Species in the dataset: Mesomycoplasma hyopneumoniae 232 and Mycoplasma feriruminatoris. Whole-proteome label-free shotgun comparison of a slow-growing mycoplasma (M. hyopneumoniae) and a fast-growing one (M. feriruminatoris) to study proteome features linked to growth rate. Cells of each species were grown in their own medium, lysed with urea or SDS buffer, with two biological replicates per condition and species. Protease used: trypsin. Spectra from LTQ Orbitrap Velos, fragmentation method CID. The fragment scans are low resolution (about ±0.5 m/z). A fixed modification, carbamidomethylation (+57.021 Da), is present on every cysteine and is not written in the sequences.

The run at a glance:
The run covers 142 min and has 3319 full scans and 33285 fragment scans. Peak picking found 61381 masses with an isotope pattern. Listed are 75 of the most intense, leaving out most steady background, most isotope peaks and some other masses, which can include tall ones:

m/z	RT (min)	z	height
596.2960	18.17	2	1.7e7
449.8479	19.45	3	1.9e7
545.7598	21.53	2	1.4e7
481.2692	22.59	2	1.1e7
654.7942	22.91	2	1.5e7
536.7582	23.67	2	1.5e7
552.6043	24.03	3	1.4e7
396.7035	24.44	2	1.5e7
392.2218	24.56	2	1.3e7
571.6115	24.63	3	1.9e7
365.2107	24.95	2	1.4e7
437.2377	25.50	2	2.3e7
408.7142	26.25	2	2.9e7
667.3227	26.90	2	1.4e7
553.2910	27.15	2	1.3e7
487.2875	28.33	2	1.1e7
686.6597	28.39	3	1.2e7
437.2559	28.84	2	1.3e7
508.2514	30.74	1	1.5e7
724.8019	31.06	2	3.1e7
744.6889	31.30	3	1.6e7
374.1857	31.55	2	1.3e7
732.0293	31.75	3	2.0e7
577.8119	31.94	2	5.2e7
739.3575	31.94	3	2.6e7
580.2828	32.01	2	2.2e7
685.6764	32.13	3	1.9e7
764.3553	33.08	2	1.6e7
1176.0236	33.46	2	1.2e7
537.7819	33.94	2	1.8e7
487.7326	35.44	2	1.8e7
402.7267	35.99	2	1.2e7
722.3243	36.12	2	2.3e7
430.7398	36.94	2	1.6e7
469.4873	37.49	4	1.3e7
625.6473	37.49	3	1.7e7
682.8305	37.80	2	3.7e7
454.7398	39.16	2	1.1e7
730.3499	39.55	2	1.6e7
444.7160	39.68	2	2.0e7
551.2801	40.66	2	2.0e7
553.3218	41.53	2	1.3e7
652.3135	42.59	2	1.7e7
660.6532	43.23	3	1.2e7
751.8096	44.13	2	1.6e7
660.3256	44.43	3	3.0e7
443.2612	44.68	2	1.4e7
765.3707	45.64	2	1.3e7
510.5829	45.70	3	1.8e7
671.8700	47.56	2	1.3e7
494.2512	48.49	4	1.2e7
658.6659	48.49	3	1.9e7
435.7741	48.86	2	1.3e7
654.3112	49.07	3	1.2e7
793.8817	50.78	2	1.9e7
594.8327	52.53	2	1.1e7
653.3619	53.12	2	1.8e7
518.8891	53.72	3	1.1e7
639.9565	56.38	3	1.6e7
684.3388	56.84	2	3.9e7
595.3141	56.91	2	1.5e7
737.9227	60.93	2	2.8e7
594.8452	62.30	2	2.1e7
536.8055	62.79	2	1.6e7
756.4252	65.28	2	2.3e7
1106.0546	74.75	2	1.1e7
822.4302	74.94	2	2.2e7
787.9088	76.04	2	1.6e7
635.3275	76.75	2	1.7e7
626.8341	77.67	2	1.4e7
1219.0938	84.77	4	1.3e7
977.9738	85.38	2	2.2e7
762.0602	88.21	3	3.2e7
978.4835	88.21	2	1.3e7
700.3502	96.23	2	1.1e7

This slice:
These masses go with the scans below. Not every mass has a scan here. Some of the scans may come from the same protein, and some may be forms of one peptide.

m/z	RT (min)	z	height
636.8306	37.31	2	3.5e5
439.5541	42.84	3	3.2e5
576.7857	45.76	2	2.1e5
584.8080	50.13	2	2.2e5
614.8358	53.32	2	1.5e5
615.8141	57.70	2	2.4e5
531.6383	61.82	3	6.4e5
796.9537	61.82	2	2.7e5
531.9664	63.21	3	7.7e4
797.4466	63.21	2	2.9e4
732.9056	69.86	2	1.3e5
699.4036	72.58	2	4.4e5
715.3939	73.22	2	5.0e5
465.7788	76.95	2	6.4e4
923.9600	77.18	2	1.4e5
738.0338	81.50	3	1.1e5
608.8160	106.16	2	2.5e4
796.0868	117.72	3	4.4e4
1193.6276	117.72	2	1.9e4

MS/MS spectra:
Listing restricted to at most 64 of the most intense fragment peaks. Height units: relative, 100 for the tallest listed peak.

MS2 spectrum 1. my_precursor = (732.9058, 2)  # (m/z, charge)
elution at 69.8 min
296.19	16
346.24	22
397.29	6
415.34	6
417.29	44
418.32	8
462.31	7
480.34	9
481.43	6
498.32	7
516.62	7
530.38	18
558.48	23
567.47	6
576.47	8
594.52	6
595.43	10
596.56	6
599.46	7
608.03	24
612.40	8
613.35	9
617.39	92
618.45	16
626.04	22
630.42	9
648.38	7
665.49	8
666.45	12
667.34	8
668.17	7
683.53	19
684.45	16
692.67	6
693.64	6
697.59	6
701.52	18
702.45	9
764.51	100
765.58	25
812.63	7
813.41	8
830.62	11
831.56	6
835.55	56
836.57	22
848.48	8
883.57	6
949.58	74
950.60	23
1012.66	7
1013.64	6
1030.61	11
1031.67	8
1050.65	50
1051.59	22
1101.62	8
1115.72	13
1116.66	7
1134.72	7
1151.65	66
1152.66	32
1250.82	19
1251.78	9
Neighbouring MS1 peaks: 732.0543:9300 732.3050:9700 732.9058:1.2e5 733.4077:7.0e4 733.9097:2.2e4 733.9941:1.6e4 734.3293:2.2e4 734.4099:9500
Labelled peaks:
y3	346.24
y4	417.29
y5	530.38
y6	617.39
y7	764.51
y8	835.55
y9	949.58
y10	1050.65
y11	1151.65
y11++	576.47
y12	1250.82
y12++	626.04
b4	415.34
b6	630.42
b7	701.52
b8	848.48
y6-H2O	599.46
y11-NH3	1134.72
b3-H2O	296.19
b4-H2O	397.29
b5-H2O	498.32
b6-H2O	612.40
b6-NH3	613.35
b7-H2O	683.53
b10-H2O	1030.61
b11-H2O	1101.62
y6 isotope	618.45
b7 isotope	702.45
y7 isotope	765.58
y8 isotope	836.57
y9 isotope	950.60
y10 isotope	1051.59
y11 isotope	1152.66
y12 isotope	1251.78
Candidates:
#1 LTVTTNAFSIAAQK - 0.99
Protein: Large ribosomal subunit protein uL15 (rplO, Q601J6, Mesomycoplasma hyopneumoniae)

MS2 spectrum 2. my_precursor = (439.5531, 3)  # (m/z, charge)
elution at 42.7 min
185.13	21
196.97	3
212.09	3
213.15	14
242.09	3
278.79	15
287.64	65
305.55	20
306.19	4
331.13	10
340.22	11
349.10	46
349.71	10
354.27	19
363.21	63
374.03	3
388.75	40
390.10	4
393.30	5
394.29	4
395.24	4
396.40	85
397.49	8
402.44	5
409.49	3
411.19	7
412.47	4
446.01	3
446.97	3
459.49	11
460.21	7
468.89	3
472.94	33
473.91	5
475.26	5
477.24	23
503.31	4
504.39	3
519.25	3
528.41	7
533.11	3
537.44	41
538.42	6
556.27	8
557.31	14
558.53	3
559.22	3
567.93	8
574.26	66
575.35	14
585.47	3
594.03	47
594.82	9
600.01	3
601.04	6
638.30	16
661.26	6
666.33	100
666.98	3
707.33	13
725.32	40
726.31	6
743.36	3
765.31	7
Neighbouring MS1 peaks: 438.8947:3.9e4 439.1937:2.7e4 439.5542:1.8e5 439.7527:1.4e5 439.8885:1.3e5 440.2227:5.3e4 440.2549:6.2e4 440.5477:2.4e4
Labelled peaks:
y3	363.21
y4	477.24
y5	574.26
y5++	287.64
y6	661.26
y6++	331.13
y10++	594.03
b6	743.36
b9++	528.41
y5-H2O	556.27
y5-NH3	557.31
y5-H2O++	278.79
b4-H2O	475.26
b5-H2O	638.30
y5 isotope	575.35
Candidates:
#1 EIHIYSPNTDK - 0.99
Protein: Cytidine deaminase (cdd, Q601H7, Mesomycoplasma hyopneumoniae)

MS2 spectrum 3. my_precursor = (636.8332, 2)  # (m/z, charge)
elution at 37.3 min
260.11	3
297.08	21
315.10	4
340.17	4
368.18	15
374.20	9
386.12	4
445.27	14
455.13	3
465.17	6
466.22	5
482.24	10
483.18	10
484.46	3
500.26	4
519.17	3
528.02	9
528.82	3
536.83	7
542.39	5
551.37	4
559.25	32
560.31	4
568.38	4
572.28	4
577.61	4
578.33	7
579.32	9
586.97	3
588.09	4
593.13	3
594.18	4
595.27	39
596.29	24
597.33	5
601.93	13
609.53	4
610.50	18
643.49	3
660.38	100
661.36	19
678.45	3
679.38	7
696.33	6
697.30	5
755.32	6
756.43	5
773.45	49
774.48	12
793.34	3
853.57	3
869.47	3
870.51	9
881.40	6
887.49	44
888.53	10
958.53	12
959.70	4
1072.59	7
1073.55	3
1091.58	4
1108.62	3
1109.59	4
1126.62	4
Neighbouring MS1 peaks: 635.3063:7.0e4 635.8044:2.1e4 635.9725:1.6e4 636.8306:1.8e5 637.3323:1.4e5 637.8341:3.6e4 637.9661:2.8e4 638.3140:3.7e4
Labelled peaks:
y2	260.11
y3	374.20
y4	445.27
y5	559.25
y6	660.38
y7	773.45
y8	887.49
y9	958.53
y10	1072.59
y10++	536.83
y11++	572.28
b3	315.10
b4	386.12
b5	500.26
y5-NH3	542.39
y8-H2O	869.47
y8-NH3	870.51
y10-H2O++	528.02
b3-H2O	297.08
b4-H2O	368.18
b5-H2O	482.24
b6-H2O	595.27
b7-H2O	696.33
b9-H2O	881.40
b11-H2O	1108.62
b11-NH3	1109.59
y5 isotope	560.31
y6 isotope	661.36
y7 isotope	774.48
y8 isotope	888.53
y9 isotope	959.70
y10 isotope	1073.55
Candidates:
#1 EANANLTNANLK - 0.99
Protein: DUF2130 domain-containing protein (mhp285, Q601B7, Mesomycoplasma hyopneumoniae)

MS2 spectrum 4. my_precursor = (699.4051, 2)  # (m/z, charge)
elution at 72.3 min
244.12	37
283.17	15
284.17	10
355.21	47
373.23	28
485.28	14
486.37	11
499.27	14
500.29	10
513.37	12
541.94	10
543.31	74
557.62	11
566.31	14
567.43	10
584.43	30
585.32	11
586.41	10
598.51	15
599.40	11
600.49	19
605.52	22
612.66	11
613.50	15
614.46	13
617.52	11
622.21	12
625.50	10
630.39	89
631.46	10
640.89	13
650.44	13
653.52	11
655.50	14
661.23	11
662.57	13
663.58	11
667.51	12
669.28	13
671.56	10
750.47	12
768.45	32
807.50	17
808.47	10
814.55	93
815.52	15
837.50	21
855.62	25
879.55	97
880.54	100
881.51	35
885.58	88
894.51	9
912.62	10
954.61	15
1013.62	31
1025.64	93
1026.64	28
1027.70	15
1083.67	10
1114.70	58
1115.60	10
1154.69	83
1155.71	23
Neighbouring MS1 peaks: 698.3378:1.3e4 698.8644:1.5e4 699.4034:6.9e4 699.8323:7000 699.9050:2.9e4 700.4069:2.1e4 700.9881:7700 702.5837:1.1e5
Labelled peaks:
y2	244.12
y3	373.23
y4	486.37
y5	543.31
y6	630.39
y8	814.55
y9	885.58
y10	1013.62
y11	1114.70
b5	513.37
b6	584.43
b8	768.45
b9	855.62
b10	912.62
b11	1025.64
b12	1154.69
y3-H2O	355.21
b6-H2O	566.31
b8-H2O	750.47
b9-H2O	837.50
b10-H2O	894.51
a5	485.28
b6 isotope	585.32
y6 isotope	631.46
y8 isotope	815.52
b11 isotope	1026.64
y11 isotope	1115.60
b12 isotope	1155.71
Candidates:
#1 VAITQAIASGIEPK - 0.99
Protein: Cytidine deaminase (cdd, Q601H7, Mesomycoplasma hyopneumoniae)

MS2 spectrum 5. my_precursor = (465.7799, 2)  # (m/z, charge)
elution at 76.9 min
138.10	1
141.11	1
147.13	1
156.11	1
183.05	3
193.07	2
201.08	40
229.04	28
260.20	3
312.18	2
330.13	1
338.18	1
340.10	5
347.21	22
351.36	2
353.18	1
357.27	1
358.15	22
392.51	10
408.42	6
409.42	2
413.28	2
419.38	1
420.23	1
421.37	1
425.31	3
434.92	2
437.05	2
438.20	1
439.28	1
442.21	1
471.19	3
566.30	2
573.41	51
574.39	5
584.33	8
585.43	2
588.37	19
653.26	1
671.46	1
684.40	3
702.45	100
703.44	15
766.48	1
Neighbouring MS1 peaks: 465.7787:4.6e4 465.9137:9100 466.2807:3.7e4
Labelled peaks:
y2	260.20
y3	347.21
y5	573.41
y6	702.45
y7++	408.42
b2	229.04
b3	358.15
b4	471.19
b5	584.33
y6-H2O	684.40
b3-H2O	340.10
b5-H2O	566.30
a2	201.08
y5 isotope	574.39
b5 isotope	585.43
y6 isotope	703.44
Candidates:
#1 DLEIISLK - 0.99
Protein: DUF2130 domain-containing protein (mhp285, Q601B7, Mesomycoplasma hyopneumoniae)

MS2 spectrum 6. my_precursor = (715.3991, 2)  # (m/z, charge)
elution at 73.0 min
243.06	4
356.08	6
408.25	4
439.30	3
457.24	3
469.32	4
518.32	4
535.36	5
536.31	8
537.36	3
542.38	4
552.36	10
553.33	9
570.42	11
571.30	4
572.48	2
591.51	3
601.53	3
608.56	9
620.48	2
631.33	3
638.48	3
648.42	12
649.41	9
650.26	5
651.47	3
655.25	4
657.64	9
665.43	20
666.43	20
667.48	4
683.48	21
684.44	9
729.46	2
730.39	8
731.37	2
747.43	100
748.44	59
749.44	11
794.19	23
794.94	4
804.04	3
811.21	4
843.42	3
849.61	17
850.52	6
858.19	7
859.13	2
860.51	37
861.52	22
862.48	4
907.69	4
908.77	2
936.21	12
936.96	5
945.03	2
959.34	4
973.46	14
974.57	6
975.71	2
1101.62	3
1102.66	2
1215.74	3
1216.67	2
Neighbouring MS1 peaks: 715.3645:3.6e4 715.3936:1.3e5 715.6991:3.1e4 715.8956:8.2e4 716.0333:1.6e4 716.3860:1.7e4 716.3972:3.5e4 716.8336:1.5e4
Labelled peaks:
y3	408.25
y4	536.31
y6	747.43
y7	860.51
y8	973.46
y9	1101.62
y10	1215.74
y10++	608.56
b4	457.24
b5	570.42
b6	683.48
y4-H2O	518.32
y6-H2O	729.46
y6-NH3	730.39
y7-NH3	843.42
b4-H2O	439.30
b5-H2O	552.36
b6-H2O	665.43
a5	542.38
y4 isotope	537.36
b5 isotope	571.30
b6 isotope	684.44
y6-NH3 isotope	731.37
y6 isotope	748.44
y7 isotope	861.52
y8 isotope	974.57
y9 isotope	1102.66
y10 isotope	1216.67
Candidates:
#1 TLNQLLPNQFNK - 0.90
Protein: Cytidine deaminase (cdd, Q601H7, Mesomycoplasma hyopneumoniae)

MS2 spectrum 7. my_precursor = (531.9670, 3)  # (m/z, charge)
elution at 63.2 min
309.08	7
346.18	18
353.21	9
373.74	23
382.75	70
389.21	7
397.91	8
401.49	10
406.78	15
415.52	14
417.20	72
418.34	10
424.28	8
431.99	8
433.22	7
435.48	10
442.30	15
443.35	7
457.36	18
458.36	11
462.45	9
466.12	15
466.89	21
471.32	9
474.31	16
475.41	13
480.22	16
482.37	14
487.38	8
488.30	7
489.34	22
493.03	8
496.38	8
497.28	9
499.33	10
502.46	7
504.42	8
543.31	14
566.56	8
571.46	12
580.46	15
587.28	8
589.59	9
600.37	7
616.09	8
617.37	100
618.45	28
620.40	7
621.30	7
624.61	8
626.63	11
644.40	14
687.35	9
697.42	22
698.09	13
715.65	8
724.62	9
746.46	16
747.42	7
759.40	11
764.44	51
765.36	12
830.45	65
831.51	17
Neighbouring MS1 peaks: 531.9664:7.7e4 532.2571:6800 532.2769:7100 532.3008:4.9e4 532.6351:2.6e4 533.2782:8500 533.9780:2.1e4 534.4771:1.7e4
Compared with scan 1, this peptide measures about 129.08 Da heavier. Recurring here: that scan's y3, y4, y6 and y7. Shifted by that mass: that scan's b6 to 759.40 (b7 here), b7 to 830.45 (b8 here).
Labelled peaks:
y3	346.18
y4	417.20
y6	617.37
y6++	309.08
y7	764.44
y7++	382.75
b4	442.30
b5	543.31
b6	644.40
b7	759.40
b8	830.45
b9++	489.34
b11++	589.59
y6-NH3	600.37
b4-H2O	424.28
b14++ or y14-H2O++	724.62
y6 isotope	618.45
y7 isotope	765.36
b8 isotope	831.51
Candidates:
#1 KLTVTTN[Deamidated]AFSIAAQK - 0.98
Protein: Large ribosomal subunit protein uL15 (rplO, Q601J6, Mesomycoplasma hyopneumoniae)

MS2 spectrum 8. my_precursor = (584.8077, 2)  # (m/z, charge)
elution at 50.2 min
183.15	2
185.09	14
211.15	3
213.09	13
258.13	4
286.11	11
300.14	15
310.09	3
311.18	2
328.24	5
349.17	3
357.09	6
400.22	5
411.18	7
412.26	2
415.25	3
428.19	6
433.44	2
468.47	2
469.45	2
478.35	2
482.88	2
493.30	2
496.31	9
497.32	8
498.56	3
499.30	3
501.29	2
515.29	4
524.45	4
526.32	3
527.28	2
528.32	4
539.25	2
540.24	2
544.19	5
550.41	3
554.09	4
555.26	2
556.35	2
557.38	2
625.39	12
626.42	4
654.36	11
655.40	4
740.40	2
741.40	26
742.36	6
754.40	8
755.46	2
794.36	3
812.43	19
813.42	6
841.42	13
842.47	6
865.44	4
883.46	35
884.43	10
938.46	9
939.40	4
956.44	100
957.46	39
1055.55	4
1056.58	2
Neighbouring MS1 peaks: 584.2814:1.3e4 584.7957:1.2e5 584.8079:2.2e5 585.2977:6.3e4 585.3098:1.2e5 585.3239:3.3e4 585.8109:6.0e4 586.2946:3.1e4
Labelled peaks:
y3	411.18
y5	625.39
y6	754.40
y7	841.42
y8	956.44
y9	1055.55
y9++	528.32
b2	213.09
b3	328.24
b4	415.25
b5	544.19
y8-H2O	938.46
b5-H2O	526.32
b7-H2O	740.40
a2	185.09
a3	300.14
y3 isotope	412.26
y5 isotope	626.42
y6 isotope	755.46
y7 isotope	842.47
y8 isotope	957.46
y9 isotope	1056.58
Candidates:
#1 LVDSETLTYK - 0.99
Protein: DUF2130 domain-containing protein (mhp285, Q601B7, Mesomycoplasma hyopneumoniae)

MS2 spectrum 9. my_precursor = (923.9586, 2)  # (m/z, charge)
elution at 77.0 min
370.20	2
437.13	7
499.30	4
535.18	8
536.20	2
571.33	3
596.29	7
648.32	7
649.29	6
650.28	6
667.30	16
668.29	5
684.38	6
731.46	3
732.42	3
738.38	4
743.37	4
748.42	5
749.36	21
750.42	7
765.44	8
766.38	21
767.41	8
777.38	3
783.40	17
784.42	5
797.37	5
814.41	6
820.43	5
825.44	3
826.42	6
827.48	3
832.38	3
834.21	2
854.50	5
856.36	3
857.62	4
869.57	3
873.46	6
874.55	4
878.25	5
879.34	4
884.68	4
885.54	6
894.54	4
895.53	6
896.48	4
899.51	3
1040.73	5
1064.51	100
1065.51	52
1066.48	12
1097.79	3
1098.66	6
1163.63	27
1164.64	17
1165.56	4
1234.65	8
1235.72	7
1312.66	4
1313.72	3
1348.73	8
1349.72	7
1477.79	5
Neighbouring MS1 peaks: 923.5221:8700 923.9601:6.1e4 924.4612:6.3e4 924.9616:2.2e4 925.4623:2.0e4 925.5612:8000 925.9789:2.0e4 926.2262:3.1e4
Labelled peaks:
y4	535.18
y5	648.32
y6	749.36
y7	820.43
y9	1064.51
y10	1163.63
y11	1234.65
y12	1348.73
y13	1477.79
y16++	895.53
b4	370.20
b5	499.30
b7	684.38
b8	783.40
b11	1098.66
b13	1312.66
y6-NH3	732.42
y8-H2O	899.51
b6-NH3	596.29
b7-NH3	667.30
b8-H2O	765.44
b8-NH3	766.38
y4 isotope	536.20
b7-NH3 isotope	668.29
y6 isotope	750.42
b8-NH3 isotope	767.41
b8 isotope	784.42
y9 isotope	1065.51
y10 isotope	1164.64
y11 isotope	1235.72
b13 isotope	1313.72
y12 isotope	1349.72
Candidates:
#1 GVNVENAVFPATICAER - 0.98
Protein: Cytidine deaminase (cdd, Q601H7, Mesomycoplasma hyopneumoniae)

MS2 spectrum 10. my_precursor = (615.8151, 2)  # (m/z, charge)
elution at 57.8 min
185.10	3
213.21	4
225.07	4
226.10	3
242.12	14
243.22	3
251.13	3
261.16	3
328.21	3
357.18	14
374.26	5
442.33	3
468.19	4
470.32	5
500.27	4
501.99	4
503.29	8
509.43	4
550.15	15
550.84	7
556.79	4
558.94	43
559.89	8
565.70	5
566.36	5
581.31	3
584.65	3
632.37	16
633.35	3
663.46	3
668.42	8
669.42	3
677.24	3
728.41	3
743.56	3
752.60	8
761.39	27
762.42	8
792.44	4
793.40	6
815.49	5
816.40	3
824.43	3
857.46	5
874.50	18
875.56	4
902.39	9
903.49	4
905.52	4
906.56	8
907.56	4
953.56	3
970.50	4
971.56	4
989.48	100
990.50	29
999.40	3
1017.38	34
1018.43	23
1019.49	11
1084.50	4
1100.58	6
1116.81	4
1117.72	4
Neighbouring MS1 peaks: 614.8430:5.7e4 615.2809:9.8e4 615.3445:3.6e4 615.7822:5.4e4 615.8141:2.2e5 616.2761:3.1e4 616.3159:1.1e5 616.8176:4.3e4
Labelled peaks:
y2	261.16
y3	374.26
y4	503.29
y5	632.37
y6	761.39
y7	874.50
y8	989.48
y9++	558.94
b2	242.12
b3	357.18
b4	470.32
b6	728.41
b8	970.50
b9	1084.50
y9-NH3	1100.58
b2-NH3	225.07
b5-H2O	581.31
b8-NH3	953.56
a4	442.33
y5 isotope	633.35
y6 isotope	762.42
y7 isotope	875.56
y8 isotope	990.50
Candidates:
#1 IQDLEEELNK - 0.99
Protein: DUF2130 domain-containing protein (mhp285, Q601B7, Mesomycoplasma hyopneumoniae)

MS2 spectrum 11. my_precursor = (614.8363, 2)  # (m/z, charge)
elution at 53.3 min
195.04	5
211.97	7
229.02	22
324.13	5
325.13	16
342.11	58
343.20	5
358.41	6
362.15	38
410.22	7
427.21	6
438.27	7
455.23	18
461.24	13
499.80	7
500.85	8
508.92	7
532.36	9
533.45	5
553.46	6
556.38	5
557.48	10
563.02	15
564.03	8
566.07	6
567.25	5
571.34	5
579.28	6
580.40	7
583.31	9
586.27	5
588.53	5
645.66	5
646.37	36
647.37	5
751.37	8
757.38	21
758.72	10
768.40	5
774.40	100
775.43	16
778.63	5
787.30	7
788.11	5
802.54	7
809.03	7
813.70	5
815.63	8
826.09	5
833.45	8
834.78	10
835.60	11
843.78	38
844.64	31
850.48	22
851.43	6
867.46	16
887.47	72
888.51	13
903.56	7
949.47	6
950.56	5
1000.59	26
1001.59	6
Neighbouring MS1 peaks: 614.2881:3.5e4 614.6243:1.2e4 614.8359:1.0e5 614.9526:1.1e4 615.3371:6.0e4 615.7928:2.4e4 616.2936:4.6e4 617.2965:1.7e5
Labelled peaks:
y3	362.15
y4	461.24
y5	532.36
y6	646.37
y7	774.40
y8	887.47
y9	1000.59
y9++	500.85
b2	229.02
b3	342.11
b4	455.23
b5	583.31
b7	768.40
b8	867.46
y7-NH3	757.38
b2-NH3	211.97
b3-H2O	324.13
b3-NH3	325.13
b4-NH3	438.27
b7-NH3	751.37
b8-NH3	850.48
a4	427.21
y6 isotope	647.37
y7 isotope	775.43
b8-NH3 isotope	851.43
y8 isotope	888.51
y9 isotope	1001.59
Candidates:
#1 NNLIQNAVSQK - 0.99
Protein: DUF2130 domain-containing protein (mhp285, Q601B7, Mesomycoplasma hyopneumoniae)

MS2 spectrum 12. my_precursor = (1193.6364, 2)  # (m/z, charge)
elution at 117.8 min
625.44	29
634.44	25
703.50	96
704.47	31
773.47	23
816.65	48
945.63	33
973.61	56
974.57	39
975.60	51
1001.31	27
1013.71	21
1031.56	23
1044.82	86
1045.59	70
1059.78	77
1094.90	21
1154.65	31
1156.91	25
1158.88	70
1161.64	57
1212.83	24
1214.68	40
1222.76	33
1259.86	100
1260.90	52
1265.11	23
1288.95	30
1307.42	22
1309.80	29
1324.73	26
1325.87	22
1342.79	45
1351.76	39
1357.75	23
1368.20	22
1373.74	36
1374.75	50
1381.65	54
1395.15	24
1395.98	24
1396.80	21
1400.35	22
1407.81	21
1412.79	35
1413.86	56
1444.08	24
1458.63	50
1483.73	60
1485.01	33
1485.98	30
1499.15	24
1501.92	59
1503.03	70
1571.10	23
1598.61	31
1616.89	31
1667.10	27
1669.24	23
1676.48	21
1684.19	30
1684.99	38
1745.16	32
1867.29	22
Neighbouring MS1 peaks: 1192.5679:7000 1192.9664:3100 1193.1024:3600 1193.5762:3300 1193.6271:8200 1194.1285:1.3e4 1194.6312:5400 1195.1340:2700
Labelled peaks:
y6	703.50
y7	816.65
y8	945.63
y9	1059.78
y11	1259.86
y12	1373.74
y13	1501.92
b9	1013.71
b11	1214.68
b14	1571.10
b15	1684.19
b6-H2O	625.44
b12-H2O	1309.80
y6 isotope	704.47
y11 isotope	1260.90
Candidates:
#1 IIDEATEIQNSLNEISNTLIR - 0.90
Protein: DUF2130 domain-containing protein (mhp285, Q601B7, Mesomycoplasma hyopneumoniae)

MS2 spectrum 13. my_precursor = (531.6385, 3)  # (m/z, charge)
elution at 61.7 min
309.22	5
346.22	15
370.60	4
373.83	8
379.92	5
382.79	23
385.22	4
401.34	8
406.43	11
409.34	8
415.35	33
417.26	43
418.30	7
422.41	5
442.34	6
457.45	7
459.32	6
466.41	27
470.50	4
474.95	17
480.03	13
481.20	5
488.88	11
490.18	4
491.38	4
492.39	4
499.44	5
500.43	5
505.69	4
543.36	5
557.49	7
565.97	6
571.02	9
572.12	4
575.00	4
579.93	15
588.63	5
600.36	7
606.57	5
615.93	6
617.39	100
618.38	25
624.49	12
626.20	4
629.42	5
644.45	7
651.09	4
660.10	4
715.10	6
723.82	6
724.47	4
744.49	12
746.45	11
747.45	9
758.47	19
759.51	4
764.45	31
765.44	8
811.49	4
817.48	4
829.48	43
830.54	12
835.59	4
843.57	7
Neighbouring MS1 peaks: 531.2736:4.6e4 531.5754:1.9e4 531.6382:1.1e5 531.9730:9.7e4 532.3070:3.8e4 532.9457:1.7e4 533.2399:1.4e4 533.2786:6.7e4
Against scan 7, this peptide measures about 0.99 Da lighter. Recurring here: that scan's b5, b6, b9++, y3, y4, y6, y7 and y7++.
Labelled peaks:
y3	346.22
y4	417.26
y6	617.39
y7	764.45
y7++	382.79
b4	442.34
b5	543.36
b6	644.45
b7	758.47
b8	829.48
b8++	415.35
b9++	488.88
b12++	624.49
y6-NH3	600.36
y7-H2O	746.45
y9-H2O++	466.41
b8-H2O	811.49
b8-H2O++	406.43
b9-H2O++	480.03
b11-H2O++	579.93
y6 isotope	618.38
b7 isotope	759.51
y7 isotope	765.44
b8 isotope	830.54
Candidates:
#1 KLTVTTNAFSIAAQK - 0.99
Protein: Large ribosomal subunit protein uL15 (rplO, Q601J6, Mesomycoplasma hyopneumoniae)

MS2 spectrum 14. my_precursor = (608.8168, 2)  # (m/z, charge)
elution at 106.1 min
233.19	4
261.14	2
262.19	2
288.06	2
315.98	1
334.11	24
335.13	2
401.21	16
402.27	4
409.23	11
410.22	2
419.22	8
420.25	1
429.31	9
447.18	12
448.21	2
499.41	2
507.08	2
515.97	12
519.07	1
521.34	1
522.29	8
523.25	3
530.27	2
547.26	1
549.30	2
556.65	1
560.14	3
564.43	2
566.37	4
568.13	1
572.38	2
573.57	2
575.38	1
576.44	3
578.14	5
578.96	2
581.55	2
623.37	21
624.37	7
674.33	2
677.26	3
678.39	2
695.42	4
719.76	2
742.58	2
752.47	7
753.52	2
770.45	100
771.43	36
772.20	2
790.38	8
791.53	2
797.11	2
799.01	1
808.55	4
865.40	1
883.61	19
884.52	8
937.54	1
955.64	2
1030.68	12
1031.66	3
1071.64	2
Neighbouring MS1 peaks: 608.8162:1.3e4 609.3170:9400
Labelled peaks:
y2	262.19
y3	409.23
y4	522.29
y5	623.37
y6	770.45
y7	883.61
y8	1030.68
y8++	515.97
y9++	573.57
b3	334.11
b4	447.18
b6	695.42
b7	808.55
y6-H2O	752.47
b4-H2O	429.31
b5-H2O	576.44
b6-H2O	677.26
b7-H2O	790.38
a4	419.22
a5	566.37
y3 isotope	410.22
b4 isotope	448.21
y4 isotope	523.25
y5 isotope	624.37
b6-H2O isotope	678.39
y6-H2O isotope	753.52
y6 isotope	771.43
b7-H2O isotope	791.53
y7 isotope	884.52
y8 isotope	1031.66
Candidates:
#1 ADFIFTIFDK - 0.99
Protein: DUF2130 domain-containing protein (mhp285, Q601B7, Mesomycoplasma hyopneumoniae)

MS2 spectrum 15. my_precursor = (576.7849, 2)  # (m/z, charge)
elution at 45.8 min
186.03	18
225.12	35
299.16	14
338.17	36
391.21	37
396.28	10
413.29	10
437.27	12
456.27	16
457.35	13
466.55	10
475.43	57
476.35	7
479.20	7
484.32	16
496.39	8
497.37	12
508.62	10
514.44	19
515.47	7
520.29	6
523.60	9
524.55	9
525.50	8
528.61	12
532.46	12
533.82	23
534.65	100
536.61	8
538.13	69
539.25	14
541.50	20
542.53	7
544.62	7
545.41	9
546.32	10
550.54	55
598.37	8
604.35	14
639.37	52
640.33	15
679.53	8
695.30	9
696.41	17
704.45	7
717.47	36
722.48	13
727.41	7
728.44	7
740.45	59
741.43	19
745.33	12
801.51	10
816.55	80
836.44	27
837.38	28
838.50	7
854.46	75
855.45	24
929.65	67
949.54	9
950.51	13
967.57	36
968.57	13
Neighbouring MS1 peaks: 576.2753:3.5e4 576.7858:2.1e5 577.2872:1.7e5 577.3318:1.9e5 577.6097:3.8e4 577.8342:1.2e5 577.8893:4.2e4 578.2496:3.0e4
Labelled peaks:
y3	391.21
y4	538.13
y5	639.37
y6	740.45
y7	854.46
y8	967.57
y8++	484.32
y9++	541.50
b2	186.03
b3	299.16
b4	413.29
b5	514.44
y4-H2O	520.29
y7-H2O	836.44
y7-NH3	837.38
y8-H2O	949.54
b4-NH3	396.28
b5-H2O	496.39
b5-NH3	497.37
b6-NH3	598.37
b7-NH3	745.33
y8-NH3 or a9	950.51
b5 isotope	515.47
y4 isotope	539.25
y5 isotope	640.33
y6 isotope	741.43
y7-NH3 isotope	838.50
y7 isotope	855.45
y8 isotope	968.57
Candidates:
#1 ANLNTTFSER - 0.99
Protein: DUF2130 domain-containing protein (mhp285, Q601B7, Mesomycoplasma hyopneumoniae)

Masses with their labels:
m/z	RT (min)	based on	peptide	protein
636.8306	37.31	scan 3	EANANLTNANLK	mhp285
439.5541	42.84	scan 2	EIHIYSPNTDK	cdd
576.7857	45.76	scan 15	ANLNTTFSER	mhp285
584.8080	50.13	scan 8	LVDSETLTYK	mhp285
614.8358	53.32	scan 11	NNLIQNAVSQK	mhp285
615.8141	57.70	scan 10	IQDLEEELNK	mhp285
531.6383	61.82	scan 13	KLTVTTNAFSIAAQK	rplO
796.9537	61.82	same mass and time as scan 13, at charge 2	KLTVTTNAFSIAAQK	rplO
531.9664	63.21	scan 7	KLTVTTN[Deamidated]AFSIAAQK	rplO
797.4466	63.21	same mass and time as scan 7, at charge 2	KLTVTTN[Deamidated]AFSIAAQK	rplO
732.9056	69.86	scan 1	LTVTTNAFSIAAQK	rplO
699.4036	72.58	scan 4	VAITQAIASGIEPK	cdd
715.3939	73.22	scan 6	TLNQLLPNQFNK	cdd
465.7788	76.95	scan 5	DLEIISLK	mhp285
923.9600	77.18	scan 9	GVNVENAVFPATICAER	cdd
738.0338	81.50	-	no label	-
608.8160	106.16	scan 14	ADFIFTIFDK	mhp285
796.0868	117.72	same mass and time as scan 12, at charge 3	IIDEATEIQNSLNEISNTLIR	mhp285
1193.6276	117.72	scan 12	IIDEATEIQNSLNEISNTLIR	mhp285

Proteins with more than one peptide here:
- Scans 1, 7 and 13: 2 peptides of Large ribosomal subunit protein uL15 (rplO, Q601J6, Mesomycoplasma hyopneumoniae). These scans cover residues 121-135 of its 147 residues.
- Scans 2, 4, 6 and 9: 4 peptides of Cytidine deaminase (cdd, Q601H7, Mesomycoplasma hyopneumoniae). These scans cover residues 38-68, 72-82 and 117-128 of its 131 residues.
- Scans 3, 5, 8, 10, 11, 12, 14 and 15: 8 peptides of DUF2130 domain-containing protein (mhp285, Q601B7, Mesomycoplasma hyopneumoniae). These scans cover residues 12-21, 98-107, 112-119, 155-166, 201-211, 253-262, 321-330 and 468-488 of its 520 residues.